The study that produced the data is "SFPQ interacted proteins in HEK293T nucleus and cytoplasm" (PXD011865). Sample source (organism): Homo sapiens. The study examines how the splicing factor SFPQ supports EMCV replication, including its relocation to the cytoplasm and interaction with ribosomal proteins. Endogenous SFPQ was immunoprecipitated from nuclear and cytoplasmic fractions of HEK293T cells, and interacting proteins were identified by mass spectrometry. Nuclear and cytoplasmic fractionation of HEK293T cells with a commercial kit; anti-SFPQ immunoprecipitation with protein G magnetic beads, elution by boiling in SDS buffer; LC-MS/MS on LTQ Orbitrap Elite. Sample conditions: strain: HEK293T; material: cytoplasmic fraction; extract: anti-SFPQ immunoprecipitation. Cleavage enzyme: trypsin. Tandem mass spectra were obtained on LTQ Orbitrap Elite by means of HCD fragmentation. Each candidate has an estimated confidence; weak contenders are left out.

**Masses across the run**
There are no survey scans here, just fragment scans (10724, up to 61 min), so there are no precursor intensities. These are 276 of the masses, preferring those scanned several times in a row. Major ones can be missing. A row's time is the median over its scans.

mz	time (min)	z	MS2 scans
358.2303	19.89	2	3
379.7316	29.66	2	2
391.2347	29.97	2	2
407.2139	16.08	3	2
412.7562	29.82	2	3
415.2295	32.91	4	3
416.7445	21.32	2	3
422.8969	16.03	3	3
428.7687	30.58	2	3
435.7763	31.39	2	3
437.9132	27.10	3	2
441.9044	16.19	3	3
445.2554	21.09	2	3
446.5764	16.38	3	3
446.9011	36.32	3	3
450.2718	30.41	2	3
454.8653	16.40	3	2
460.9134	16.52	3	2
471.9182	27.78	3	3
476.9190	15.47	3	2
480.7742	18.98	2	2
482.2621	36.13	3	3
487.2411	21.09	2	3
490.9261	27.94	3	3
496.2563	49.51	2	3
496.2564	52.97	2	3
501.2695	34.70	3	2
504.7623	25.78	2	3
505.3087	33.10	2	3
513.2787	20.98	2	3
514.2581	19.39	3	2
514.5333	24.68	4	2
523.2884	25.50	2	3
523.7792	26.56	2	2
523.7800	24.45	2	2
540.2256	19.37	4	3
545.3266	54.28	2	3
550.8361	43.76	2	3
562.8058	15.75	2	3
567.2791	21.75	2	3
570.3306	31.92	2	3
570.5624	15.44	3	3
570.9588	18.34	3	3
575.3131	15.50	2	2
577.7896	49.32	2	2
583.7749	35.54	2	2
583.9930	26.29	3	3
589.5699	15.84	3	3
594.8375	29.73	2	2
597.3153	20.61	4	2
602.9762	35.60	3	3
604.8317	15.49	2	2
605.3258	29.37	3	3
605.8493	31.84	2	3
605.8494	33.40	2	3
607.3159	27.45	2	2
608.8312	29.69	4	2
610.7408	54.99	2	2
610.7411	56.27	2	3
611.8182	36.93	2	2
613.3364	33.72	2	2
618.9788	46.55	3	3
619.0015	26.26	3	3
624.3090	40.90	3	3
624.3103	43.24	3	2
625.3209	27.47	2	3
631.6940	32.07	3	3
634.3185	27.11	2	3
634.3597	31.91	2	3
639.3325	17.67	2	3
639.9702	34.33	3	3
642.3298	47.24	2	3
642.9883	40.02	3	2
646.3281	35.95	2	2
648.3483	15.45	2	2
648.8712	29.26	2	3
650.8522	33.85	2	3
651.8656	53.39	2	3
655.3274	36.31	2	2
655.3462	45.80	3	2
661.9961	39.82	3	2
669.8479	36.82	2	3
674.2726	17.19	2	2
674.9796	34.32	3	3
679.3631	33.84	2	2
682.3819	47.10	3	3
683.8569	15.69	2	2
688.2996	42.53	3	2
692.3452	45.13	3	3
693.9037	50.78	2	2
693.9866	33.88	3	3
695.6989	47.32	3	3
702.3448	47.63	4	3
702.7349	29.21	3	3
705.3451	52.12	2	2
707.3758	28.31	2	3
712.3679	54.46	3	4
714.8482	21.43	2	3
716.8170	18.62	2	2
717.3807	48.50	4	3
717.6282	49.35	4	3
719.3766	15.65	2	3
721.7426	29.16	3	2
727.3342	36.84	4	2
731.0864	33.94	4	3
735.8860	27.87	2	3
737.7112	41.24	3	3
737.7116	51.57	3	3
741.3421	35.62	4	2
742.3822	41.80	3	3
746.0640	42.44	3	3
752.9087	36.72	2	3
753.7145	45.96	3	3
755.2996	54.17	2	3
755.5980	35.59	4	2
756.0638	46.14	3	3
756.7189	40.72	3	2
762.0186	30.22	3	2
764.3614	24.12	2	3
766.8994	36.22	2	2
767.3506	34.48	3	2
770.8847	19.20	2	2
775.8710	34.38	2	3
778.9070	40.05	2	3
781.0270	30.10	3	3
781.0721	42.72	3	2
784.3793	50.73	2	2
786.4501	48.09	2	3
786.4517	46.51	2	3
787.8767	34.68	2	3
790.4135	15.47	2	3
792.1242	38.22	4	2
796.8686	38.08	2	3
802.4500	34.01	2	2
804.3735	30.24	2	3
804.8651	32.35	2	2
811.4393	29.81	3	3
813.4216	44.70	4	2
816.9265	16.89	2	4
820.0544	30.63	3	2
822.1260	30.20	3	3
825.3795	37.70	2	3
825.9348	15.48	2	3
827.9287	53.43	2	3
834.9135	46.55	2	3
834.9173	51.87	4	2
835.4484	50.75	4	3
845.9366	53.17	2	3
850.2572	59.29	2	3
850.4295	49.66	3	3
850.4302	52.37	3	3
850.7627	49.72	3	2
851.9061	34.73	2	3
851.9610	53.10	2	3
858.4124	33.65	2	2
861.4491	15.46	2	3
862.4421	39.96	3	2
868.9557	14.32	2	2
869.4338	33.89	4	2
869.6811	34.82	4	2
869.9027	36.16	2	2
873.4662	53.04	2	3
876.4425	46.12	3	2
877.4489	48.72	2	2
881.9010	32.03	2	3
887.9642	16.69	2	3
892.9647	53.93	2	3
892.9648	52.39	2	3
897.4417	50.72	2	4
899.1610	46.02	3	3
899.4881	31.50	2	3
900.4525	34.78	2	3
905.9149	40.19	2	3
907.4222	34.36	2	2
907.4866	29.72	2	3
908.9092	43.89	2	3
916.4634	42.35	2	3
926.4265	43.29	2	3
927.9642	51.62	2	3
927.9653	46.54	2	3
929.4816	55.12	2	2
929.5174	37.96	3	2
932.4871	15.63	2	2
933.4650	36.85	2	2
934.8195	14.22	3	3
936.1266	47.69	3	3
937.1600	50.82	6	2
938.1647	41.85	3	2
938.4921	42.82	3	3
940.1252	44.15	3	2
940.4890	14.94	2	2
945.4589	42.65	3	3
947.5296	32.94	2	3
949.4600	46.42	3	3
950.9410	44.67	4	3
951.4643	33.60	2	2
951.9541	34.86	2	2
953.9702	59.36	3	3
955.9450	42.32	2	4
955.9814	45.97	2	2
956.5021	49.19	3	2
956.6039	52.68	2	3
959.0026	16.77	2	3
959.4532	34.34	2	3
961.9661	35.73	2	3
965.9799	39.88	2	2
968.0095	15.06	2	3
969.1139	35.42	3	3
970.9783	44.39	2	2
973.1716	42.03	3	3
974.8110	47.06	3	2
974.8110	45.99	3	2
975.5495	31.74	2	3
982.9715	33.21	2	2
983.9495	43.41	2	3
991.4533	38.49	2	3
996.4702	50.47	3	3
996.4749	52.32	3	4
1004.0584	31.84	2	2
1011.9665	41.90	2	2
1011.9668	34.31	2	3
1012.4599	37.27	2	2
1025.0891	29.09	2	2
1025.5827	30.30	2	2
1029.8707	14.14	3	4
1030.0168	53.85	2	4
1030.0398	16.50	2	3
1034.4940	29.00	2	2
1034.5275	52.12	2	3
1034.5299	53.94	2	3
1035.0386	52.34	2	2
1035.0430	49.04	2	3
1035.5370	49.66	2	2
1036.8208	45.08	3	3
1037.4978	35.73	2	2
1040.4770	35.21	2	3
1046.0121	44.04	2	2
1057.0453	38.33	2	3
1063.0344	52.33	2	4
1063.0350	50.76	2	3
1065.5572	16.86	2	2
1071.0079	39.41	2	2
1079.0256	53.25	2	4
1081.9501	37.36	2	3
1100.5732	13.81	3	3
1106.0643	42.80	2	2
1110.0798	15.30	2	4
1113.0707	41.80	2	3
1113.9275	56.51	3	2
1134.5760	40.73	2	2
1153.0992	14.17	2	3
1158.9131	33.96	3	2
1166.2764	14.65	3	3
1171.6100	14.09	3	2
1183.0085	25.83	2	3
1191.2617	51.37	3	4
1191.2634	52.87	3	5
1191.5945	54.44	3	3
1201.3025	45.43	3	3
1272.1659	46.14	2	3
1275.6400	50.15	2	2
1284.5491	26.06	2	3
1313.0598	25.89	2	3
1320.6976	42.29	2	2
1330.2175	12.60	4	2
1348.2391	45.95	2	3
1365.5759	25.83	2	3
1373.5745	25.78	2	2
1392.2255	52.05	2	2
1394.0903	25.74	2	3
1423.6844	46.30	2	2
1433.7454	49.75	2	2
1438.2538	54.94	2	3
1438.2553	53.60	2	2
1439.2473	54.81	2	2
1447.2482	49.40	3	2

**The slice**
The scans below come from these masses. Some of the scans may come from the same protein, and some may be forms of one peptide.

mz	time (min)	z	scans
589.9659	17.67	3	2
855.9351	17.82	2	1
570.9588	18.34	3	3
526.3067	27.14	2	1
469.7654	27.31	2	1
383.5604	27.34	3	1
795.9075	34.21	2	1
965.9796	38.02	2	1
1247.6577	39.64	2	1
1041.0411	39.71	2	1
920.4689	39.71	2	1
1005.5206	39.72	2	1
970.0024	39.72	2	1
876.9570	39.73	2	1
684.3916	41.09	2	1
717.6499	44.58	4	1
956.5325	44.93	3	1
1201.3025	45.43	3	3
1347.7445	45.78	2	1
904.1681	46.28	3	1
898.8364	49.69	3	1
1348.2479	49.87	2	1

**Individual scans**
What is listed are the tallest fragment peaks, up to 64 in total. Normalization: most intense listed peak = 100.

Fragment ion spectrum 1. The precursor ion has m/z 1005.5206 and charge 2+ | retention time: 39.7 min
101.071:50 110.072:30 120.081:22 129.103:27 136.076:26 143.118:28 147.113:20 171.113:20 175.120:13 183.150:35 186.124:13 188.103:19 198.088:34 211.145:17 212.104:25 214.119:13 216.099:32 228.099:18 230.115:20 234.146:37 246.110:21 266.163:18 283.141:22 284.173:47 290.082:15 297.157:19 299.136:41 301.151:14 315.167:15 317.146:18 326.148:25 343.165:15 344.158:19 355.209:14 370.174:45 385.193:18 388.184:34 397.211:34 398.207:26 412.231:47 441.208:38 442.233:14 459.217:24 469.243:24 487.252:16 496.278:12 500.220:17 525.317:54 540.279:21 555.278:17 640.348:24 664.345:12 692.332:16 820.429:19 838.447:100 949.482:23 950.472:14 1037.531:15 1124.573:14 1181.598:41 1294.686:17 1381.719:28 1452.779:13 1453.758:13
Ions assigned: 147.113 (y1), 284.173 (y2), 355.209 (y3), 412.231 (y4), 525.317 (y5), 640.348 (y6), 838.447 (y8), 1037.531 (y10), 1124.573 (y11), 1181.598 (y12), 1294.686 (y13), 1381.719 (y14), 171.113 (b2), 315.167 (b4), 487.252 (b6), 129.103 (y1-H2O), 266.163 (y2-H2O), 820.429 (y8-H2O), 949.482 (y9-NH3), 297.157 (b4-H2O), 398.207 (b5-H2O), 469.243 (b6-H2O), 540.279 (b7-H2O), 143.118 (a2), 198.088 (int. GSA-H2O), 212.104 (int. GTA-H2O), 214.119 (int. AAA), 216.099 (int. GSA), 228.099 (int. SGT-H2O), 230.115 (int. GTA), 246.110 (int. SGT), 301.151 (int. GTAA), 317.146 (int. SGTA), 344.158 (int. GSAQ), 555.278 (int. PTDLGA), 101.071 (Q immonium), 110.072 (H immonium)
Sequence: AVSGTAAASLGSAQPTDLGAHK
Match probability: 0.99

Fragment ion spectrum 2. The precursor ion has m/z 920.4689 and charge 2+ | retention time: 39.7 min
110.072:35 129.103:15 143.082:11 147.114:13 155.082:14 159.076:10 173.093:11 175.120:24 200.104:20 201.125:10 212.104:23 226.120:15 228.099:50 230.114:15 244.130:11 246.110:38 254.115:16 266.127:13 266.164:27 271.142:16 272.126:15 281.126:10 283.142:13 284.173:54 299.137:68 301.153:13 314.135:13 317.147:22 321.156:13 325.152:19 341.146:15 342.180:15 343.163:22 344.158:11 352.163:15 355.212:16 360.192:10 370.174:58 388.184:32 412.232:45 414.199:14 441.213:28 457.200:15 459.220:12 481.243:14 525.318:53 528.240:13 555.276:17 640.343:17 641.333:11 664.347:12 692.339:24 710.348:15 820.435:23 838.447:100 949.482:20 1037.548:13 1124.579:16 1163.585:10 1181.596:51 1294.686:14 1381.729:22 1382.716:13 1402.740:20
Against scan 1, the neutral mass is about 170.10 Da lighter. Recurring here: scan 1's y5, y6, y8, y10, y11, y12, y13 and y14. Shifted by that mass: scan 1's b6 to 317.147 (b4 here).
Ions assigned: 147.114 (y1), 284.173 (y2), 355.212 (y3), 412.232 (y4), 525.318 (y5), 640.343 (y6), 838.447 (y8), 1037.548 (y10), 1124.579 (y11), 1181.596 (y12), 1294.686 (y13), 1381.729 (y14), 246.110 (b3), 317.147 (b4), 388.184 (b5), 459.220 (b6), 129.103 (y1-H2O), 266.164 (y2-H2O), 820.435 (y8-H2O), 949.482 (y9-NH3), 1163.585 (y12-H2O), 228.099 (b3-H2O), 299.137 (b4-H2O), 370.174 (b5-H2O), 441.213 (b6-H2O), 528.240 (b7-H2O), 641.333 (b8-H2O), 360.192 (a5), 143.082 (int. AA), 155.082 (int. TA-H2O), 159.076 (int. GT), 173.093 (int. TA), 200.104 (int. AQ), 201.125 (int. SL), 212.104 (int. GTA-H2O), 226.120 (int. QP), 230.114 (int. GTA), 244.130 (int. TAA), 266.127 (int. GAH), 301.153 (int. GTAA), 314.135 (int. PTD), 344.158 (int. GSAQ), 555.276 (int. PTDLGA), 110.072 (H immonium)
Sequence: SGTAAASLGSAQPTDLGAHK
Match probability: 0.99

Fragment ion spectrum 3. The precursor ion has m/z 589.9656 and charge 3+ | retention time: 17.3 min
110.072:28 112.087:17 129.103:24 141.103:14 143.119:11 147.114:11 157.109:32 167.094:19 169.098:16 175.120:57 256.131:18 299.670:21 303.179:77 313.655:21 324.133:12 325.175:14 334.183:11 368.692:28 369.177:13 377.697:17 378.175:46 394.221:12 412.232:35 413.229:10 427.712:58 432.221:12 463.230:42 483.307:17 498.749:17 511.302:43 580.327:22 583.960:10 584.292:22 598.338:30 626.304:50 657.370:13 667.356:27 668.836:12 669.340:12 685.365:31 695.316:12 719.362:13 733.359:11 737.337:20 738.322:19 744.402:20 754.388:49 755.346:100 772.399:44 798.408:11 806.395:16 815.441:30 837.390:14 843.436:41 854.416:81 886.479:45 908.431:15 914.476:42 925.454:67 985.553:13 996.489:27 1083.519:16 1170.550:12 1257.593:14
Ions assigned: 175.120 (y1), 303.179 (y2), 432.221 (y3), 626.304 (y4), 313.655 (y4(2+)), 755.346 (y5), 378.175 (y5(2+)), 854.416 (y6), 427.712 (y6(2+)), 925.454 (y7), 463.230 (y7(2+)), 996.489 (y8), 498.749 (y8(2+)), 1083.519 (y9), 1170.550 (y10), 1257.593 (y11), 806.395 (y15(2+)), 412.232 (b4), 511.302 (b5), 598.338 (b6), 299.670 (b6(2+)), 685.365 (b7), 772.399 (b8), 843.436 (b9), 914.476 (b10), 668.836 (b13(2+)), 733.359 (b14(2+)), 157.109 (y1-H2O), 737.337 (y5-H2O), 738.322 (y5-NH3), 837.390 (y6-NH3), 908.431 (y7-NH3), 394.221 (b4-H2O), 580.327 (b6-H2O), 667.356 (b7-H2O), 334.183 (b7-H2O(2+)), 754.388 (b8-H2O), 377.697 (b8-H2O(2+)), 483.307 (a5), 657.370 (a7), 744.402 (a8), 815.441 (a9), 886.479 (a10), 583.960 (parent-H2O(3+)), 584.292 (parent-NH3(3+)), 141.103 (int. PA-CO), 169.098 (int. PA), 256.131 (int. PAS), 324.133 (int. EH[+57.0215]), 110.072 (H immonium), 112.087 (R-NH3 immonium), 669.340 (b13(2+)+i)
Sequence: RPASVSSSAAVEH[+57.0215]EQR
Match probability: 0.90

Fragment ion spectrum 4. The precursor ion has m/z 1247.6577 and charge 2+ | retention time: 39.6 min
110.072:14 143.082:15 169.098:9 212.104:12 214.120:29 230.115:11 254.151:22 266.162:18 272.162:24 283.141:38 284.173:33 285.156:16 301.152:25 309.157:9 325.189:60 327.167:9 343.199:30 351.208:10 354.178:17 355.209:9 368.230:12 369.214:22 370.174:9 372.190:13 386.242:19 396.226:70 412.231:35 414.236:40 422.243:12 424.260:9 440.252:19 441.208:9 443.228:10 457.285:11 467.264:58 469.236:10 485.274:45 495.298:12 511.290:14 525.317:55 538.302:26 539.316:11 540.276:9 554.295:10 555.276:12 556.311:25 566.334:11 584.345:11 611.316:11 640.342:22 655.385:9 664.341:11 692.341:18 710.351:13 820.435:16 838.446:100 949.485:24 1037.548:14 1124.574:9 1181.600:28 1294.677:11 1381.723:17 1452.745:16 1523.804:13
Relative to scan 1, this peptide measures about 484.27 Da heavier. Shared peaks include scan 1's y5, y6, y8, y10, y11, y12, y13 and y14. Moved by the same mass: scan 1's b2 to 655.385 (b8 here).
Ions assigned: 284.173 (y2), 355.209 (y3), 412.231 (y4), 525.317 (y5), 640.342 (y6), 838.446 (y8), 1037.548 (y10), 1124.574 (y11), 1181.600 (y12), 1294.677 (y13), 1381.723 (y14), 1452.745 (y15), 1523.804 (y16), 143.082 (b2), 214.120 (b3), 301.152 (b4), 414.236 (b5), 485.274 (b6), 556.311 (b7), 655.385 (b8), 266.162 (y2-H2O), 820.435 (y8-H2O), 949.485 (y9-NH3), 283.141 (b4-H2O), 396.226 (b5-H2O), 467.264 (b6-H2O), 538.302 (b7-H2O), 386.242 (a5), 212.104 (int. AAS-H2O), 230.115 (int. AAS), 254.151 (int. ASL-H2O), 272.162 (int. ASL), 309.157 (int. QPT-H2O), 327.167 (int. QPT), 343.199 (int. AASL), 555.276 (int. PTDLGA), 110.072 (H immonium)
Sequence: AAASLAAVSGTAAASLGSAQPTDLGAHK
Match probability: 0.99

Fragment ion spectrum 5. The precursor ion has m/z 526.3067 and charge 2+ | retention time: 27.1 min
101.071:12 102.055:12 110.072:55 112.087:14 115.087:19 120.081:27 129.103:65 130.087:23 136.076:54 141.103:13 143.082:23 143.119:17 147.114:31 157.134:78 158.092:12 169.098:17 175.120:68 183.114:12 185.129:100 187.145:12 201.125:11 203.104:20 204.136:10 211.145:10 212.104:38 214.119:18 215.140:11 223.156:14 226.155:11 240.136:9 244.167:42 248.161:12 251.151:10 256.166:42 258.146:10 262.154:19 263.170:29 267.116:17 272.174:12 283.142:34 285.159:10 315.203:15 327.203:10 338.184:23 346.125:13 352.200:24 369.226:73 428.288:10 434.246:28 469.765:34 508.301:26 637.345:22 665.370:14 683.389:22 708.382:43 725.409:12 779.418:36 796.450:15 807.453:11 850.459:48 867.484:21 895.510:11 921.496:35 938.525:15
Ions assigned: 175.120 (y1), 272.174 (y2), 369.226 (y3), 725.409 (y6), 796.450 (y7), 867.484 (y8), 434.246 (y8(2+)), 938.525 (y9), 469.765 (y9(2+)), 185.129 (b2), 256.166 (b3), 327.203 (b4), 683.389 (b7), 158.092 (y1-NH3), 352.200 (y3-NH3), 508.301 (y4-NH3), 637.345 (y5-NH3), 708.382 (y6-NH3), 779.418 (y7-NH3), 850.459 (y8-NH3), 921.496 (y9-NH3), 665.370 (b7-H2O), 157.134 (a2), 115.087 (int. AA-CO), 143.082 (int. AA), 214.119 (int. AAA), 285.159 (int. AAAA), 102.055 (E immonium), 112.087 (R-NH3 immonium)
Sequence: LAAAAERPPR
Match probability: 0.99

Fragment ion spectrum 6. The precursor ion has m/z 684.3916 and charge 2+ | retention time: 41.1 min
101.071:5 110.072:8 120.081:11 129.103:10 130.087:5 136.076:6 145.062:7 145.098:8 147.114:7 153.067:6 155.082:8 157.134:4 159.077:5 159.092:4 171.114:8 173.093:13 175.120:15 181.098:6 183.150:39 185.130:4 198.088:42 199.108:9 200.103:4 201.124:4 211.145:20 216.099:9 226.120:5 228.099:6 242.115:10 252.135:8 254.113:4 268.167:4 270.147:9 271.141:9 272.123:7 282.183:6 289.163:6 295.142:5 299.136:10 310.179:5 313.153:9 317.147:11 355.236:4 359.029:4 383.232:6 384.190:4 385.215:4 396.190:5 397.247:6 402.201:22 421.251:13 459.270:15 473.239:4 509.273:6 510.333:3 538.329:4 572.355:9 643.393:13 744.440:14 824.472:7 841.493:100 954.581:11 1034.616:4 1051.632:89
Ions assigned: 175.120 (y1), 289.163 (y3), 459.270 (y5), 572.355 (y6), 643.393 (y7), 744.440 (y8), 841.493 (y9), 421.251 (y9(2+)), 954.581 (y10), 1051.632 (y11), 145.062 (b2), 216.099 (b3), 317.147 (b4), 824.472 (y9-NH3), 198.088 (b3-H2O), 299.136 (b4-H2O), 396.190 (b5-H2O), 509.273 (b6-H2O), 145.098 (int. AT-CO), 155.082 (int. AT-H2O), 157.134 (int. AL-CO), 159.077 (int. SA), 171.114 (int. LG), 173.093 (int. AT), 181.098 (int. TP-H2O), 183.150 (int. PL-CO), 185.130 (int. AL), 199.108 (int. TP), 211.145 (int. PL), 252.135 (int. ATP-H2O), 270.147 (int. ATP), 355.236 (int. ALGL), 383.232 (int. ATPL)
Sequence: GSATPLPTALGLGGR
Match probability: 0.99

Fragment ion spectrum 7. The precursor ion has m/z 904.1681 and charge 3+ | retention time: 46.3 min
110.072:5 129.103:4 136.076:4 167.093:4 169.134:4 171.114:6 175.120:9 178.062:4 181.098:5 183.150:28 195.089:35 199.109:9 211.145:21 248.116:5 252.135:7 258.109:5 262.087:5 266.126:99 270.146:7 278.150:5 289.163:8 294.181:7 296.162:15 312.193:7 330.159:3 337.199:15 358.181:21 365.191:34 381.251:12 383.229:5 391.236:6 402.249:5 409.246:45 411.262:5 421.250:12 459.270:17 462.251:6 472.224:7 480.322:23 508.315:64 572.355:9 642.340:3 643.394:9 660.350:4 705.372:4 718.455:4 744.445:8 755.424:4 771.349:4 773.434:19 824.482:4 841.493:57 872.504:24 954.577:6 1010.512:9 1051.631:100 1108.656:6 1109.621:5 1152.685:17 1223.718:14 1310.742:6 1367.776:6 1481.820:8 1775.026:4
Compared with scan 6, the neutral mass is about 1342.71 Da heavier. The peaks in common include scan 6's y5, y6, y7, y8, y9, y9(2+), y10 and y11.
Ions assigned: 175.120 (y1), 289.163 (y3), 402.249 (y4), 459.270 (y5), 572.355 (y6), 643.394 (y7), 744.445 (y8), 841.493 (y9), 421.250 (y9(2+)), 954.577 (y10), 1051.631 (y11), 1152.685 (y12), 1223.718 (y13), 1310.742 (y14), 1367.776 (y15), 1481.820 (y16), 195.089 (b2), 266.126 (b3), 365.191 (b4), 462.251 (b5), 660.350 (b7), 773.434 (b8), 872.504 (b9), 248.116 (b3-H2O), 642.340 (b7-H2O), 755.424 (b8-H2O), 167.093 (a2), 337.199 (a4), 171.114 (int. AV), 181.098 (int. PT-H2O), 183.150 (int. PL-CO), 199.109 (int. PT), 211.145 (int. PL), 252.135 (int. ATP-H2O), 262.087 (int. M[+15.9949]N), 270.146 (int. ATP), 278.150 (int. PPT-H2O), 294.181 (int. VPP), 296.162 (int. PPT), 312.193 (int. PTL), 358.181 (int. PLM[+15.9949]), 383.229 (int. ATPL), 409.246 (int. PPTL), 411.262 (int. PTLV), 472.224 (int. PLM[+15.9949]N), 508.315 (int. PPTLV), 110.072 (H immonium)
Sequence: GHAVPPTLVPLM[+15.9949]NGSATPLPTALGLGGR
Match probability: 0.99

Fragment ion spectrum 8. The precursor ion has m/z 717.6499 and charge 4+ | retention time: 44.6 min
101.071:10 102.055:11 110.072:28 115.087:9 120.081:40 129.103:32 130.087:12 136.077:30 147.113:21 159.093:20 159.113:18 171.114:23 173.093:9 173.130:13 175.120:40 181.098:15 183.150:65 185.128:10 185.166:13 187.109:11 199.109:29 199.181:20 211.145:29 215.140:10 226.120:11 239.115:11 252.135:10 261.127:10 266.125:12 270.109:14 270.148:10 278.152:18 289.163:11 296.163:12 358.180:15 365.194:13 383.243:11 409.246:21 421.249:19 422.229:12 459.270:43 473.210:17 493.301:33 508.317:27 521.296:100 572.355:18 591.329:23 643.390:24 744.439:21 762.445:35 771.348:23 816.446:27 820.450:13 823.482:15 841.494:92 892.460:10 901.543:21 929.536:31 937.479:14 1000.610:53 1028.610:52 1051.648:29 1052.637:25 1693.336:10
Against scan 7, the neutral mass is about 157.09 Da heavier. The peaks in common include that scan's y1, y3, y5, y6, y7, y8, y9 and y9(2+).
Ions assigned: 175.120 (y1), 289.163 (y3), 459.270 (y5), 572.355 (y6), 643.390 (y7), 744.439 (y8), 841.494 (y9), 421.249 (y9(2+)), 422.229 (b4), 521.296 (b5), 816.446 (b8), 929.536 (b9), 1028.610 (b10), 823.482 (y9-H2O), 493.301 (a5), 901.543 (a9), 1000.610 (a10), 252.135 (int. ATP-H2O), 266.125 (int. GHA), 270.148 (int. ATP), 278.152 (int. PPT-H2O), 296.163 (int. PPT), 358.180 (int. PLM[+15.9949]), 365.194 (int. GHAV), 409.246 (int. PPTL), 473.210 (int. PLM[+15.9949]N[+0.9840]), 508.317 (int. PPTLV), 110.072 (H immonium)
Sequence: RGHAVPPTLVPLM[+15.9949]N[+0.9840]GSATPLPTALGLGGR
Match probability: 0.85

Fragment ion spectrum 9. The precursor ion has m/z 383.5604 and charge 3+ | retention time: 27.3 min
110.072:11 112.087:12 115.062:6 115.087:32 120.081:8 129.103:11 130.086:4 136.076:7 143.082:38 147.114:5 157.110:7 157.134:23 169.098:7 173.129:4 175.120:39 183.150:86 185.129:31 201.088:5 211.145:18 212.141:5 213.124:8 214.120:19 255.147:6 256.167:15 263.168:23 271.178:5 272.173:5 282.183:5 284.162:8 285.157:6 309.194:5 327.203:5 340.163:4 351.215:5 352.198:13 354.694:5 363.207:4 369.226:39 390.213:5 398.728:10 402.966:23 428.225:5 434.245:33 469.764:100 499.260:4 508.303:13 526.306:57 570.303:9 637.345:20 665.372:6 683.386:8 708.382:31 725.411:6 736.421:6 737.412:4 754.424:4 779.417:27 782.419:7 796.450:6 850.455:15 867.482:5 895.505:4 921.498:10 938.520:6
Against scan 5, this peptide measures about 97.06 Da heavier. The peaks in common include that scan's y2, y3, y6, y7, y8, y8(2+), y9 and y9(2+). Shifted by that mass: that scan's b2 to 282.183 (b3 here).
Ions assigned: 175.120 (y1), 272.173 (y2), 369.226 (y3), 263.168 (y4(2+)), 725.411 (y6), 363.207 (y6(2+)), 796.450 (y7), 398.728 (y7(2+)), 867.482 (y8), 434.245 (y8(2+)), 938.520 (y9), 469.764 (y9(2+)), 526.306 (y10(2+)), 211.145 (b2), 282.183 (b3), 157.110 (y1-H2O), 255.147 (y2-NH3), 351.215 (y3-H2O), 352.198 (y3-NH3), 508.303 (y4-NH3), 637.345 (y5-NH3), 708.382 (y6-NH3), 354.694 (y6-NH3(2+)), 779.417 (y7-NH3), 390.213 (y7-NH3(2+)), 850.455 (y8-NH3), 921.498 (y9-NH3), 183.150 (a2), 115.087 (int. AA-CO), 143.082 (int. AA), 157.134 (int. LA-CO), 185.129 (int. LA), 201.088 (int. AE), 214.120 (int. AAA), 256.167 (int. LAA), 285.157 (int. AAAA), 327.203 (int. LAAA), 428.225 (int. AAER), 112.087 (R-NH3 immonium)
Sequence: PLAAAAERPPR
Match probability: 0.90

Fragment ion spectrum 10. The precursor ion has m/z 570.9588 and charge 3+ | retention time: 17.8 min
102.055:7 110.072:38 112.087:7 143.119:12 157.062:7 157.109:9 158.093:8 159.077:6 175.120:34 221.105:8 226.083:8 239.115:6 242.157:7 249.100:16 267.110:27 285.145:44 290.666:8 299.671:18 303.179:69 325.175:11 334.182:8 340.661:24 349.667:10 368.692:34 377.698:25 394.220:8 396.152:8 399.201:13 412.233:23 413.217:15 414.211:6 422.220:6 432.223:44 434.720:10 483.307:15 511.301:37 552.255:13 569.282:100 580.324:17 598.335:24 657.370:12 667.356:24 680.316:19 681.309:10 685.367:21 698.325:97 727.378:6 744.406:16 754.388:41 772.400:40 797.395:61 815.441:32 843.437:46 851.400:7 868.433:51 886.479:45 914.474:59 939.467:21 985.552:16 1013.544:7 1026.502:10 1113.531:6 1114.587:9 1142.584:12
Against scan 3, the neutral mass is about 57.02 Da lighter. The peaks in common include scan 3's b6(2+), b7, b8, b9, b10, y1, y2 and y3. Shifted by that mass, divided by the ion's charge: scan 3's y4 to 569.282, y4(2+) to 285.145, y5 to 698.325, y5(2+) to 349.667, y6 to 797.395.
Ions assigned: 175.120 (y1), 303.179 (y2), 432.223 (y3), 569.282 (y4), 285.145 (y4(2+)), 698.325 (y5), 349.667 (y5(2+)), 797.395 (y6), 399.201 (y6(2+)), 868.433 (y7), 434.720 (y7(2+)), 939.467 (y8), 1026.502 (y9), 1113.531 (y10), 412.233 (b4), 511.301 (b5), 598.335 (b6), 299.671 (b6(2+)), 685.367 (b7), 772.400 (b8), 843.437 (b9), 422.220 (b9(2+)), 914.474 (b10), 1013.544 (b11), 1142.584 (b12), 157.109 (y1-H2O), 158.093 (y1-NH3), 414.211 (y3-H2O), 552.255 (y4-NH3), 680.316 (y5-H2O), 340.661 (y5-H2O(2+)), 851.400 (y7-NH3), 394.220 (b4-H2O), 580.324 (b6-H2O), 290.666 (b6-H2O(2+)), 667.356 (b7-H2O), 334.182 (b7-H2O(2+)), 754.388 (b8-H2O), 377.698 (b8-H2O(2+)), 413.217 (b9-H2O(2+)), 483.307 (a5), 657.370 (a7), 744.406 (a8), 815.441 (a9), 886.479 (a10), 985.552 (a11), 1114.587 (a12), 159.077 (int. AS), 239.115 (int. EH-CO), 249.100 (int. EH-H2O), 267.110 (int. EH), 396.152 (int. EHE), 102.055 (E immonium), 110.072 (H immonium), 112.087 (R-NH3 immonium)
Sequence: RPASVSSSAAVEHEQR
Match probability: 0.99

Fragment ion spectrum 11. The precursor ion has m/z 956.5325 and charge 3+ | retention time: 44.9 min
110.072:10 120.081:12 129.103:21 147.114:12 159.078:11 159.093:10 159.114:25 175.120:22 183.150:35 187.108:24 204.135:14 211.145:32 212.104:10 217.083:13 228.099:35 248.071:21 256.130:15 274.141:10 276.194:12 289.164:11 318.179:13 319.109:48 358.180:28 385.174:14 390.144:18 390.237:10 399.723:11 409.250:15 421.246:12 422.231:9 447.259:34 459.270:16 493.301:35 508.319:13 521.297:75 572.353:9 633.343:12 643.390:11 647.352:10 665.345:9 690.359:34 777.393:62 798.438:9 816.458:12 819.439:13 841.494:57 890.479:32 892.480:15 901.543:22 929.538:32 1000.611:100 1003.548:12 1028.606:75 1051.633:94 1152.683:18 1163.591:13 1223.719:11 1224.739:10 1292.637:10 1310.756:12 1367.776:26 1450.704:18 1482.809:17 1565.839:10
The same neutral mass as scan 8, in a different charge state and at about the same time. Recurring here: scan 8's b10, y1, y3, y5, y6, y7, y9 and y9(2+).
Ions assigned: 175.120 (y1), 289.164 (y3), 459.270 (y5), 572.353 (y6), 643.390 (y7), 841.494 (y9), 421.246 (y9(2+)), 1051.633 (y11), 1152.683 (y12), 1223.719 (y13), 1310.756 (y14), 1367.776 (y15), 1482.809 (y16), 422.231 (b4), 521.297 (b5), 816.458 (b8), 929.538 (b9), 1028.606 (b10), 1565.839 (y17-CH4SO), 798.438 (b8-H2O), 399.723 (b8-H2O(2+)), 493.301 (a5), 901.543 (a9), 1000.611 (a10), 358.180 (int. PLM[+15.9949]), 409.250 (int. PPTL), 508.319 (int. PPTLV), 110.072 (H immonium)
Sequence: RGHAVPPTLVPLM[+15.9949]N[+0.9840]GSATPLPTALGLGGR
Match probability: 0.80
Competing matches: RGHAVPPTLVPLM[+15.9949]NGSATPLPTALGLGGR at M+1 (0.05)
A deamidated peptide is hard to tell from a heavier isotope of the unmodified one.

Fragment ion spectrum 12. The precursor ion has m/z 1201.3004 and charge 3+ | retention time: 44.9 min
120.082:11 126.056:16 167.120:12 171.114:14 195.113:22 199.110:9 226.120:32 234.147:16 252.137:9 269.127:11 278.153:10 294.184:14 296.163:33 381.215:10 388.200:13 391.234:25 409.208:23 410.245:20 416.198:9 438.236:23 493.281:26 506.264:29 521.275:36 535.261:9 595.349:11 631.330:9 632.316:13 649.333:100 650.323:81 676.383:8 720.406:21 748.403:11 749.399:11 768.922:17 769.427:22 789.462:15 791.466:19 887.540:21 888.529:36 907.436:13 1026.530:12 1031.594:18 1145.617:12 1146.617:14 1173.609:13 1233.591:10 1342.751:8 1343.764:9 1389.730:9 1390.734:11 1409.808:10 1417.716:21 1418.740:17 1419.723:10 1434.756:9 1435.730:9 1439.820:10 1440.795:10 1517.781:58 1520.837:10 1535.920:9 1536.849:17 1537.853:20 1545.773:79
Ions assigned: 234.147 (y2), 381.215 (y3), 438.236 (y4), 649.333 (y6), 748.403 (y7), 1031.594 (y10), 1146.617 (y11), 1342.751 (y13), 720.406 (y14(2+)), 1536.849 (y15), 768.922 (y15(2+)), 171.114 (b2), 907.436 (b9), 1233.591 (b13), 1417.716 (b15), 1545.773 (b16), 1418.740 (b29-H2O(2+)), 1517.781 (a16), 269.127 (int. PNG), 278.153 (int. PPT-H2O), 294.184 (int. PPV), 296.163 (int. PPT), 391.234 (int. PPPV), 409.208 (int. PPVN[+0.9840]), 410.245 (int. LAQP), 416.198 (int. PNGF), 506.264 (int. PPPVN[+0.9840]), 521.275 (int. PPTPQ), 595.349 (int. PVN[+0.9840]GIL), 120.082 (F immonium), 769.427 (y15(2+)+i), 1343.764 (y13+i), 1537.853 (y15+i)
Sequence: LGSDFGSSRPAASLAQPPTPQPPPVN[+0.9840]GILVPNGFSK
Match probability: 0.90

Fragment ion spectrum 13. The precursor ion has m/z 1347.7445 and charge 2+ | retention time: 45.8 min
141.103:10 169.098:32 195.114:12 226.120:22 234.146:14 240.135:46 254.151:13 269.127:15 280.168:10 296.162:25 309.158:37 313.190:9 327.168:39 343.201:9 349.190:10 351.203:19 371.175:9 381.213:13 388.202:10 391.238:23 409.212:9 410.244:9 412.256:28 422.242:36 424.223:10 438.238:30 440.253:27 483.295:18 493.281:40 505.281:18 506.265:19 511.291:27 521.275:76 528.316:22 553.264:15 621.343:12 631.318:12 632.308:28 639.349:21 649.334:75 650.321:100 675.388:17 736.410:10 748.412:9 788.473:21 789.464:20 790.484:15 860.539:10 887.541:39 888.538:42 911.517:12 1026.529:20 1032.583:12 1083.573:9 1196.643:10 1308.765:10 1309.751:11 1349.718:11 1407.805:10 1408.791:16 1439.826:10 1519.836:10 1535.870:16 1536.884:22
Against scan 12, the neutral mass is about 907.40 Da lighter. Recurring here: scan 12's y2, y3, y4 and y6.
Ions assigned: 234.146 (y2), 381.213 (y3), 438.238 (y4), 649.334 (y6), 1535.870 (y15), 169.098 (b2), 240.135 (b3), 327.168 (b4), 440.253 (b5), 511.291 (b6), 639.349 (b7), 736.410 (b8), 631.318 (y6-H2O), 632.308 (y6-NH3), 309.158 (b4-H2O), 422.242 (b5-H2O), 493.281 (b6-H2O), 621.343 (b7-H2O), 141.103 (a2), 412.256 (a5), 483.295 (a6), 269.127 (int. PNG), 296.162 (int. PPT), 313.190 (int. LAQ), 343.201 (int. AASL), 391.238 (int. PPPV), 410.244 (int. LAQP), 424.223 (int. QPPT), 505.281 (int. PPPVN), 521.275 (int. PPTPQ), 1536.884 (y15+i)
Sequence: PAASLAQPPTPQPPPVNGILVPNGFSK
Match probability: 0.99

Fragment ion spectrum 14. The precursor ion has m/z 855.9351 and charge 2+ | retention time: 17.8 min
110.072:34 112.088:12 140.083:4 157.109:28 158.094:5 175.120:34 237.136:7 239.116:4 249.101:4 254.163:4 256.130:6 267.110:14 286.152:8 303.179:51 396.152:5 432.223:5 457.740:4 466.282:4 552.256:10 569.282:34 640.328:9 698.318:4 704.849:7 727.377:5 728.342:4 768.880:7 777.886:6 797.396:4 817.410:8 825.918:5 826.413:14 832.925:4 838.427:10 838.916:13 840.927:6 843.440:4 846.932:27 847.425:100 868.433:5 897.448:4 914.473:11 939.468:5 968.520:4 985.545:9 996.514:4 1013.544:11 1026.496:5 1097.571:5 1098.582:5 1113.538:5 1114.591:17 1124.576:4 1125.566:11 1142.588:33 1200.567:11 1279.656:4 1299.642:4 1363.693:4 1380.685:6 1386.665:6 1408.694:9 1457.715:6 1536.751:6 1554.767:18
The same neutral mass as scan 10, in a different charge state and at about the same time. Shared peaks include that scan's y2, y3, y4, y6, y7, y8, y9 and y10.
Ions assigned: 175.120 (y1), 303.179 (y2), 432.223 (y3), 569.282 (y4), 797.396 (y6), 868.433 (y7), 939.468 (y8), 1026.496 (y9), 1113.538 (y10), 1200.567 (y11), 1299.642 (y12), 1386.665 (y13), 1457.715 (y14), 1554.767 (y15), 777.886 (y15(2+)), 254.163 (b2), 843.440 (b9), 914.473 (b10), 457.740 (b10(2+)), 1013.544 (b11), 1142.588 (b12), 1279.656 (b13), 640.328 (b13(2+)), 1408.694 (b14), 704.849 (b14(2+)), 1536.751 (b15), 768.880 (b15(2+)), 157.109 (y1-H2O), 158.094 (y1-NH3), 286.152 (y2-NH3), 552.256 (y4-NH3), 237.136 (b2-NH3), 826.413 (b9-NH3), 897.448 (b10-NH3), 996.514 (b11-NH3), 1124.576 (b12-H2O), 1125.566 (b12-NH3), 985.545 (a11), 1114.591 (a12), 846.932 (parent-H2O(2+)), 847.425 (parent-NH3(2+)), 239.116 (int. EH-CO), 249.101 (int. EH-H2O), 256.130 (int. PAS), 267.110 (int. EH), 396.152 (int. EHE), 110.072 (H immonium), 112.088 (R-NH3 immonium)
Sequence: RPASVSSSAAVEHEQR
Match probability: 0.99

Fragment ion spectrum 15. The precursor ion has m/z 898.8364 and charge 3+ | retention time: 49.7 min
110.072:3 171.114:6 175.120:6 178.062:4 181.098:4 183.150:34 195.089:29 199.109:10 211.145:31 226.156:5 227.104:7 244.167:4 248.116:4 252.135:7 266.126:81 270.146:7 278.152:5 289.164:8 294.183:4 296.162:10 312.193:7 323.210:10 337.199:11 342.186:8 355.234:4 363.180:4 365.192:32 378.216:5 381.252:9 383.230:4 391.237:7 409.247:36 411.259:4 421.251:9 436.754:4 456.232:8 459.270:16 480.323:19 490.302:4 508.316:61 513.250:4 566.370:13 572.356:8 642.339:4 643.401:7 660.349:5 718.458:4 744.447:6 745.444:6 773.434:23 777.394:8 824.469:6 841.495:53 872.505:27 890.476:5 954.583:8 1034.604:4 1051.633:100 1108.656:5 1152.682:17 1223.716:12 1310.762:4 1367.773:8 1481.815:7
Relative to scan 7, this peptide measures about 16.00 Da lighter. Recurring here: scan 7's y9(2+), y10, y11, y12, y13, y14, y15 and y16.
Ions assigned: 175.120 (y1), 289.164 (y3), 459.270 (y5), 572.356 (y6), 744.447 (y8), 841.495 (y9), 421.251 (y9(2+)), 954.583 (y10), 1051.633 (y11), 1152.682 (y12), 1223.716 (y13), 1310.762 (y14), 1367.773 (y15), 1481.815 (y16), 195.089 (b2), 266.126 (b3), 365.192 (b4), 660.349 (b7), 773.434 (b8), 872.505 (b9), 436.754 (b9(2+)), 824.469 (y9-NH3), 1034.604 (y11-NH3), 248.116 (b3-H2O), 642.339 (b7-H2O), 378.216 (b8-H2O(2+)), 337.199 (a4), 745.444 (a8), 171.114 (int. AV), 181.098 (int. PT-H2O), 183.150 (int. PL-CO), 199.109 (int. PT), 211.145 (int. PL), 252.135 (int. ATP-H2O), 270.146 (int. ATP), 278.152 (int. PPT-H2O), 294.183 (int. VPP), 296.162 (int. PPT), 312.193 (int. PTL), 342.186 (int. PLM), 355.234 (int. ALGL), 383.230 (int. ATPL), 409.247 (int. PPTL), 456.232 (int. PLMN), 508.316 (int. PPTLV), 513.250 (int. PLMNG), 110.072 (H immonium)
Sequence: GHAVPPTLVPLMNGSATPLPTALGLGGR
Match probability: 0.99

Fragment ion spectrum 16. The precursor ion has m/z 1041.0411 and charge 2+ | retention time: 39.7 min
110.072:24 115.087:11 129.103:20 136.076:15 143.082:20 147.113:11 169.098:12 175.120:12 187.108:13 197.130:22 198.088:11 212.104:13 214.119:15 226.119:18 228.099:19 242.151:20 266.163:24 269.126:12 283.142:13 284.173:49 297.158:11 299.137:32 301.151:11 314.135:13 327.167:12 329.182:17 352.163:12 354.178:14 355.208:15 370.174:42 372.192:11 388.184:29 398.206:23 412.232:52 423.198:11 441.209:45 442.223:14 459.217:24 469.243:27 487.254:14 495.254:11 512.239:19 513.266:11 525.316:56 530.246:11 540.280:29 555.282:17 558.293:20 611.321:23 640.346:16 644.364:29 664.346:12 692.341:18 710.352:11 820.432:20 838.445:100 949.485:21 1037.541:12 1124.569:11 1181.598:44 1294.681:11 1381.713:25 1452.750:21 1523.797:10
Relative to scan 1, the neutral mass is about 71.04 Da heavier. The peaks in common include that scan's y5, y6, y8, y10, y11, y12, y13 and y14. Shifted by that mass: scan 1's b2 to 242.151 (b3 here), b6 to 558.293 (b7 here).
Ions assigned: 147.113 (y1), 284.173 (y2), 355.208 (y3), 412.232 (y4), 525.316 (y5), 640.346 (y6), 838.445 (y8), 1037.541 (y10), 1124.569 (y11), 1181.598 (y12), 1294.681 (y13), 1381.713 (y14), 1452.750 (y15), 1523.797 (y16), 143.082 (b2), 242.151 (b3), 329.182 (b4), 487.254 (b6), 558.293 (b7), 129.103 (y1-H2O), 266.163 (y2-H2O), 820.432 (y8-H2O), 949.485 (y9-NH3), 469.243 (b6-H2O), 540.280 (b7-H2O), 611.321 (b8-H2O), 115.087 (a2), 169.098 (int. VS-H2O), 187.108 (int. VS), 214.119 (int. AAA), 226.119 (int. QP), 297.158 (int. AQP), 301.151 (int. GTAA), 314.135 (int. PTD), 327.167 (int. QPT), 398.206 (int. AQPT), 555.282 (int. PTDLGA), 110.072 (H immonium)
Sequence: AAVSGTAAASLGSAQPTDLGAHK
Match probability: 0.99

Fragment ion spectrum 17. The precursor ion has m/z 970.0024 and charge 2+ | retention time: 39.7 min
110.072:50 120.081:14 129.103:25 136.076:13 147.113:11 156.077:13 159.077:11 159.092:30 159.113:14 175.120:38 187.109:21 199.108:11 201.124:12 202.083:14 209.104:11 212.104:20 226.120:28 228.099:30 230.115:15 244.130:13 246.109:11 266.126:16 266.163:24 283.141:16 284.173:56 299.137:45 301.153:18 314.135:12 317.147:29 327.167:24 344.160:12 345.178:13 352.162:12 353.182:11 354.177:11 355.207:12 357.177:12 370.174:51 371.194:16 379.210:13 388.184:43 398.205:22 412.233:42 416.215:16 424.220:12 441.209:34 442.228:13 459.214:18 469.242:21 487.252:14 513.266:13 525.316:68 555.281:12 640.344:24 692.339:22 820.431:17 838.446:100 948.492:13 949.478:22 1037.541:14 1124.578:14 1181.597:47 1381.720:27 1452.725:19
Relative to scan 1, the neutral mass is about 71.04 Da lighter. Recurring here: that scan's y4, y5, y6, y8, y10, y11, y12 and y14. Moved by the same mass: that scan's b4 to 244.130 (b3 here), b6 to 416.215 (b5 here).
Ions assigned: 147.113 (y1), 284.173 (y2), 355.207 (y3), 412.233 (y4), 525.316 (y5), 640.344 (y6), 838.446 (y8), 1037.541 (y10), 1124.578 (y11), 1181.597 (y12), 1381.720 (y14), 187.109 (b2), 244.130 (b3), 345.178 (b4), 416.215 (b5), 487.252 (b6), 129.103 (y1-H2O), 266.163 (y2-H2O), 820.431 (y8-H2O), 948.492 (y9-H2O), 949.478 (y9-NH3), 226.120 (b3-H2O), 327.167 (b4-H2O), 398.205 (b5-H2O), 469.242 (b6-H2O), 159.113 (a2), 159.077 (int. GT), 199.108 (int. PT), 201.124 (int. SL), 209.104 (int. AH), 212.104 (int. GTA-H2O), 228.099 (int. SGT-H2O), 230.115 (int. GTA), 246.109 (int. SGT), 266.126 (int. GAH), 301.153 (int. GTAA), 314.135 (int. PTD), 317.147 (int. SGTA), 344.160 (int. GSAQ), 357.177 (int. DLGA), 379.210 (int. LGAH), 555.281 (int. PTDLGA), 110.072 (H immonium)
Sequence: VSGTAAASLGSAQPTDLGAHK
Match probability: 0.99

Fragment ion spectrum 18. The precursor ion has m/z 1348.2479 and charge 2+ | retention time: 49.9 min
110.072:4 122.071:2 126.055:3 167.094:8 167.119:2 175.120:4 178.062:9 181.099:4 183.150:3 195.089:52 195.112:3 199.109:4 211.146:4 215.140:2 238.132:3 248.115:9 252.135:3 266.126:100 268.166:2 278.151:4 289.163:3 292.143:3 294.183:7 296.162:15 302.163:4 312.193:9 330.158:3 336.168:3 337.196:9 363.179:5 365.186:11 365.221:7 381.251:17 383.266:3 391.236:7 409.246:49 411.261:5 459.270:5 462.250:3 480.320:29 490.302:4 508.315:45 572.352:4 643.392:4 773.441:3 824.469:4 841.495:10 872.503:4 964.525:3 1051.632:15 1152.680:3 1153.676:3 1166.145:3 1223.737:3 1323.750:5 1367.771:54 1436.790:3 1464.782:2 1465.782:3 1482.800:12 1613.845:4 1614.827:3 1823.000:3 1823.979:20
Against scan 15, the neutral mass is about 0.99 Da heavier. Recurring here: scan 15's y1, y3, y5, y6, y9, y11, y12 and y15. Shifted by that mass: that scan's y16 to 1482.800.
Ions assigned: 175.120 (y1), 289.163 (y3), 459.270 (y5), 572.352 (y6), 643.392 (y7), 841.495 (y9), 1051.632 (y11), 1152.680 (y12), 1367.771 (y15), 1482.800 (y16), 1613.845 (y17), 1823.979 (y19), 1166.145 (y24(2+)), 195.089 (b2), 266.126 (b3), 462.250 (b5), 773.441 (b8), 872.503 (b9), 824.469 (y9-NH3), 1464.782 (y16-H2O), 1465.782 (y16-NH3), 248.115 (b3-H2O), 167.094 (a2), 238.132 (a3), 181.099 (int. PT-H2O), 183.150 (int. PL-CO), 199.109 (int. PT), 211.146 (int. PL), 215.140 (int. TL), 268.166 (int. AVP), 278.151 (int. PPT-H2O), 294.183 (int. VPP), 296.162 (int. PPT), 312.193 (int. PTL), 365.221 (int. AVPP), 409.246 (int. PPTL), 411.261 (int. PTLV), 508.315 (int. PPTLV), 110.072 (H immonium), 1153.676 (y12+i)
Sequence: GHAVPPTLVPLMN[+0.9840]GSATPLPTALGLGGR
Match probability: 0.99

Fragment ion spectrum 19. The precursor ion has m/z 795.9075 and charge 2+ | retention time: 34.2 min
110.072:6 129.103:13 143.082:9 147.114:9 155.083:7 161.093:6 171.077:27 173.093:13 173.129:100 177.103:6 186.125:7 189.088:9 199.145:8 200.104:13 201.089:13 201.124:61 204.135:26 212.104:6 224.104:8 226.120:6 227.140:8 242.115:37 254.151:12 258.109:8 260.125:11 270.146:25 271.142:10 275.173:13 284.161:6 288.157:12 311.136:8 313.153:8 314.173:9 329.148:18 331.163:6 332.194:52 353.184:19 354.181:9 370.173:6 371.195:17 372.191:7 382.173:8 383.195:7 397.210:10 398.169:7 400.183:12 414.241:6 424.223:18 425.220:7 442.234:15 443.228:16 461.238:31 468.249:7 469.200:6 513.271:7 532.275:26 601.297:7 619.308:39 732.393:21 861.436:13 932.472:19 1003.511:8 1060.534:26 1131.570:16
Ions assigned: 147.114 (y1), 204.135 (y2), 275.173 (y3), 332.194 (y4), 461.238 (y5), 532.275 (y6), 619.308 (y7), 732.393 (y8), 861.436 (y9), 932.472 (y10), 1003.511 (y11), 1060.534 (y12), 1131.570 (y13), 201.124 (b2), 288.157 (b3), 129.103 (y1-H2O), 186.125 (y2-H2O), 443.228 (y5-H2O), 601.297 (y7-H2O), 270.146 (b3-H2O), 371.195 (b4-H2O), 442.234 (b5-H2O), 513.271 (b6-H2O), 173.129 (a2), 143.082 (int. AA), 155.083 (int. TA-H2O), 161.093 (int. ST-CO), 171.077 (int. ST-H2O), 173.093 (int. TA), 189.088 (int. ST), 200.104 (int. AAG), 201.089 (int. AE), 242.115 (int. STA-H2O), 258.109 (int. AEG), 260.125 (int. STA), 271.142 (int. AAGA), 314.173 (int. AEL), 329.148 (int. GAAE), 331.163 (int. STAA)
Sequence: SLSTAAGAAELSAEGAGK
Match probability: 0.99

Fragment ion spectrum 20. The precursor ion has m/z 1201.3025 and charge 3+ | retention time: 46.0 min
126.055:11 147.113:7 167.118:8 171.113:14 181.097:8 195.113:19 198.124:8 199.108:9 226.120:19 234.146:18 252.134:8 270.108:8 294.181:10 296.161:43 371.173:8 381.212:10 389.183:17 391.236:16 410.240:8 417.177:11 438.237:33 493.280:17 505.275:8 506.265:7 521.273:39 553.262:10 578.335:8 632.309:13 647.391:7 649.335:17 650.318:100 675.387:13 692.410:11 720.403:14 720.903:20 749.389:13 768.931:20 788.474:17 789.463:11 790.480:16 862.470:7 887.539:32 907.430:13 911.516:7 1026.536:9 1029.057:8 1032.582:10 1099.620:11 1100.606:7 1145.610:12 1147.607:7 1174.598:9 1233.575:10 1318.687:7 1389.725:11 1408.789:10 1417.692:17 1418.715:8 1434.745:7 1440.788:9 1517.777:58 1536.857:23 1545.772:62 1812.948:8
The same precursor as scan 12. A modification may sit on another residue here, which would move the fragments between the two sites. Shared peaks include scan 12's b15, b16, y2, y3, y4, y14(2+), y15 and y15(2+).
Ions assigned: 147.113 (y1), 234.146 (y2), 381.212 (y3), 438.237 (y4), 553.262 (y5), 650.318 (y6), 749.389 (y7), 862.470 (y8), 1032.582 (y10), 720.403 (y14(2+)), 1536.857 (y15), 768.931 (y15(2+)), 1029.057 (y20(2+)), 171.113 (b2), 907.430 (b9), 1233.575 (b13), 1417.692 (b15), 1545.772 (b16), 632.309 (y6-H2O), 1418.715 (b29-NH3(2+)), 1389.725 (a15), 1517.777 (a16), 167.118 (int. PP-CO), 181.097 (int. PT-H2O), 195.113 (int. PP), 198.124 (int. QP-CO), 199.108 (int. PT), 226.120 (int. QP), 270.108 (int. PN[+0.9840]G), 294.181 (int. PPV), 296.161 (int. PPT), 391.236 (int. PPPV), 410.240 (int. LAQP), 417.177 (int. PN[+0.9840]GF), 505.275 (int. PPPVN), 521.273 (int. PPTPQ), 578.335 (int. PPVNGI), 720.903 (y14(2+)+i)
Sequence: LGSDFGSSRPAASLAQPPTPQPPPVNGILVPN[+0.9840]GFSK
Match probability: 0.90

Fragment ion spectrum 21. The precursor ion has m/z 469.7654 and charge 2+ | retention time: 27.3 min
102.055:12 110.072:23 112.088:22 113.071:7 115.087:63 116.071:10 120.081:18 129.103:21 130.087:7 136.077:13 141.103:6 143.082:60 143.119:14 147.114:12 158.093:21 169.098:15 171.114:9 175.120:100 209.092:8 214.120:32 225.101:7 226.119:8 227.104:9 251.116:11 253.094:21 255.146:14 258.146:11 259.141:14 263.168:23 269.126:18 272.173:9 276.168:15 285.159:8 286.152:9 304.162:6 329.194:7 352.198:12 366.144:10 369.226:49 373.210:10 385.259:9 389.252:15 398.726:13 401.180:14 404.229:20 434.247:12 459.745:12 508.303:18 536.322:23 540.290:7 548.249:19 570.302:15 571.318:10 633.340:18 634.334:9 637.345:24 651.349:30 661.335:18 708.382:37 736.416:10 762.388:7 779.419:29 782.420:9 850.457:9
Against scan 5, the neutral mass is about 113.08 Da lighter. Shared peaks include scan 5's y1, y2, y3 and y8(2+). Moved by the same mass: that scan's b3 to 143.082 (b2 here), b4 to 214.120 (b3 here), b7 to 570.302 (b6 here).
Ions assigned: 175.120 (y1), 272.173 (y2), 369.226 (y3), 263.168 (y4(2+)), 398.726 (y7(2+)), 434.247 (y8(2+)), 143.082 (b2), 214.120 (b3), 285.159 (b4), 570.302 (b6), 158.093 (y1-NH3), 255.146 (y2-NH3), 352.198 (y3-NH3), 508.303 (y4-NH3), 637.345 (y5-NH3), 708.382 (y6-NH3), 779.419 (y7-NH3), 850.457 (y8-NH3), 115.087 (a2), 286.152 (int. ER), 102.055 (E immonium), 112.088 (R-NH3 immonium)
Sequence: AAAAERPPR
Match probability: 0.99

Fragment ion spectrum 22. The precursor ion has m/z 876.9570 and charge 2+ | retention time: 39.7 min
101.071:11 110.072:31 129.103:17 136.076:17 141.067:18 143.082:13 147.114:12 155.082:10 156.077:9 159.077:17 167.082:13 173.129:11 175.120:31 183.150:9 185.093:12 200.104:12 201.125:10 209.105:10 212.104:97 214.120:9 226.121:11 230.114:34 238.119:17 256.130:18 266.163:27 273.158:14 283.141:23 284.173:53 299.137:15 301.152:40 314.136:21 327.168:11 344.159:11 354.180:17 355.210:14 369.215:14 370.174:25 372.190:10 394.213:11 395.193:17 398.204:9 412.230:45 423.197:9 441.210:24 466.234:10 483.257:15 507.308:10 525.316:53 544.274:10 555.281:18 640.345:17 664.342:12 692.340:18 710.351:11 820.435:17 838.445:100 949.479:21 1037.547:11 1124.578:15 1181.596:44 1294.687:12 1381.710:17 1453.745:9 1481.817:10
Against scan 2, this peptide measures about 87.02 Da lighter. Shared peaks include scan 2's y5, y6, y8, y10, y11, y12, y13 and y14. Moved by the same mass: that scan's b5 to 301.152 (b4 here), b6 to 372.190 (b5 here).
Ions assigned: 147.114 (y1), 284.173 (y2), 355.210 (y3), 412.230 (y4), 525.316 (y5), 640.345 (y6), 838.445 (y8), 1037.547 (y10), 1124.578 (y11), 1181.596 (y12), 1294.687 (y13), 1381.710 (y14), 159.077 (b2), 230.114 (b3), 301.152 (b4), 372.190 (b5), 129.103 (y1-H2O), 266.163 (y2-H2O), 820.435 (y8-H2O), 949.479 (y9-NH3), 141.067 (b2-H2O), 212.104 (b3-H2O), 283.141 (b4-H2O), 354.180 (b5-H2O), 441.210 (b6-H2O), 273.158 (a4), 143.082 (int. AA), 173.129 (int. SL-CO), 200.104 (int. AQ), 201.125 (int. SL), 209.105 (int. AH), 214.120 (int. AAA), 226.121 (int. QP), 314.136 (int. PTD), 327.168 (int. QPT), 344.159 (int. GSAQ), 398.204 (int. AQPT), 555.281 (int. PTDLGA), 101.071 (Q immonium), 110.072 (H immonium)
Sequence: GTAAASLGSAQPTDLGAHK
Match probability: 0.99

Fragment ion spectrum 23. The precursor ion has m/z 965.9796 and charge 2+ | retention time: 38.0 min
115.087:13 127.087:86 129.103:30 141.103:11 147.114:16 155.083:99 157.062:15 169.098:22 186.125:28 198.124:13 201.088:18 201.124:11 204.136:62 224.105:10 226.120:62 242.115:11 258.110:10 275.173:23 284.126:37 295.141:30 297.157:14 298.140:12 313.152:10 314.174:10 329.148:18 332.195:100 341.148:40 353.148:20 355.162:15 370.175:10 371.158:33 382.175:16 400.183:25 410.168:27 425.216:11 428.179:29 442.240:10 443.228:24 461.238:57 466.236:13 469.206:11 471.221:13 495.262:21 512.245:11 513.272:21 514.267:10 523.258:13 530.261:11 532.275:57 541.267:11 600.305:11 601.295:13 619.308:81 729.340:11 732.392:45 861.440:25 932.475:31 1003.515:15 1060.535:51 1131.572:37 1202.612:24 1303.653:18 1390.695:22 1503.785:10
Relative to scan 19, this peptide measures about 340.14 Da heavier. The peaks in common include that scan's y6, y7, y8, y9, y10, y11, y12 and y13. Moved by the same mass: scan 19's b2 to 541.267 (b6 here).
Ions assigned: 147.114 (y1), 204.136 (y2), 275.173 (y3), 332.195 (y4), 461.238 (y5), 532.275 (y6), 619.308 (y7), 732.392 (y8), 861.440 (y9), 932.475 (y10), 1003.515 (y11), 1060.535 (y12), 1131.572 (y13), 1202.612 (y14), 1303.653 (y15), 1390.695 (y16), 1503.785 (y17), 155.083 (b2), 226.120 (b3), 341.148 (b4), 428.179 (b5), 541.267 (b6), 729.340 (b8), 129.103 (y1-H2O), 186.125 (y2-H2O), 443.228 (y5-H2O), 514.267 (y6-H2O), 601.295 (y7-H2O), 410.168 (b5-H2O), 523.258 (b6-H2O), 127.087 (a2), 198.124 (a3), 313.152 (a4), 400.183 (a5), 513.272 (a6), 141.103 (int. PA-CO), 169.098 (int. PA), 201.088 (int. AE), 201.124 (int. SL), 258.110 (int. AEG), 284.126 (int. PAD), 314.174 (int. AEL), 329.148 (int. GAAE), 371.158 (int. PADS)
Sequence: GPADSLSTAAGAAELSAEGAGK
Match probability: 0.99

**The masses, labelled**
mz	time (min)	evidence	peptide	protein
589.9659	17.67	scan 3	RPASVSSSAAVEH[+57.0215]EQR	IRF2BP2
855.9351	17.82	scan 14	RPASVSSSAAVEHEQR	IRF2BP2
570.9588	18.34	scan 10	RPASVSSSAAVEHEQR	IRF2BP2
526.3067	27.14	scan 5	LAAAAERPPR	IRF2BP2
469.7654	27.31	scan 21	AAAAERPPR	IRF2BP2
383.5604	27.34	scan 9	PLAAAAERPPR	IRF2BP2
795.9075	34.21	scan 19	SLSTAAGAAELSAEGAGK	IRF2BP2
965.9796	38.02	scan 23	GPADSLSTAAGAAELSAEGAGK	IRF2BP2
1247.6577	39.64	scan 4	AAASLAAVSGTAAASLGSAQPTDLGAHK	IRF2BP2
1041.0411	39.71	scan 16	AAVSGTAAASLGSAQPTDLGAHK	IRF2BP2
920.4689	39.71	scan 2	SGTAAASLGSAQPTDLGAHK	IRF2BP2
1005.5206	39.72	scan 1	AVSGTAAASLGSAQPTDLGAHK	IRF2BP2
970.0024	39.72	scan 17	VSGTAAASLGSAQPTDLGAHK	IRF2BP2
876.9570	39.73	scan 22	GTAAASLGSAQPTDLGAHK	IRF2BP2
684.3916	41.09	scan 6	GSATPLPTALGLGGR	IRF2BP2
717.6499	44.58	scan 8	RGHAVPPTLVPLM[+15.9949]N[+0.9840]GSATPLPTALGLGGR	IRF2BP2
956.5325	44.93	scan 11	RGHAVPPTLVPLM[+15.9949]N[+0.9840]GSATPLPTALGLGGR (uncertain)	IRF2BP2
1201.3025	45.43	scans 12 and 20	LGSDFGSSRPAASLAQPPTPQPPPVNGILVPN[+0.9840]GFSK	IRF2BP2
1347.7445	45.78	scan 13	PAASLAQPPTPQPPPVNGILVPNGFSK	IRF2BP2
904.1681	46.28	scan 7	GHAVPPTLVPLM[+15.9949]NGSATPLPTALGLGGR	IRF2BP2
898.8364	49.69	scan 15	GHAVPPTLVPLMNGSATPLPTALGLGGR	IRF2BP2
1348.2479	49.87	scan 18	GHAVPPTLVPLMN[+0.9840]GSATPLPTALGLGGR	IRF2BP2

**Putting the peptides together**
- Scans 1, 2, 3, 4, 5, 6, 7, 8, 9, 10, 11, 12, 13, 14, 15, 16, 17, 18, 19, 20, 21, 22 and 23: 17 peptides of Interferon regulatory factor 2-binding protein 2 (IRF2BP2, Q7Z5L9). These scans cover residues 118-164, 180-252 and 268-289 of its 587 residues.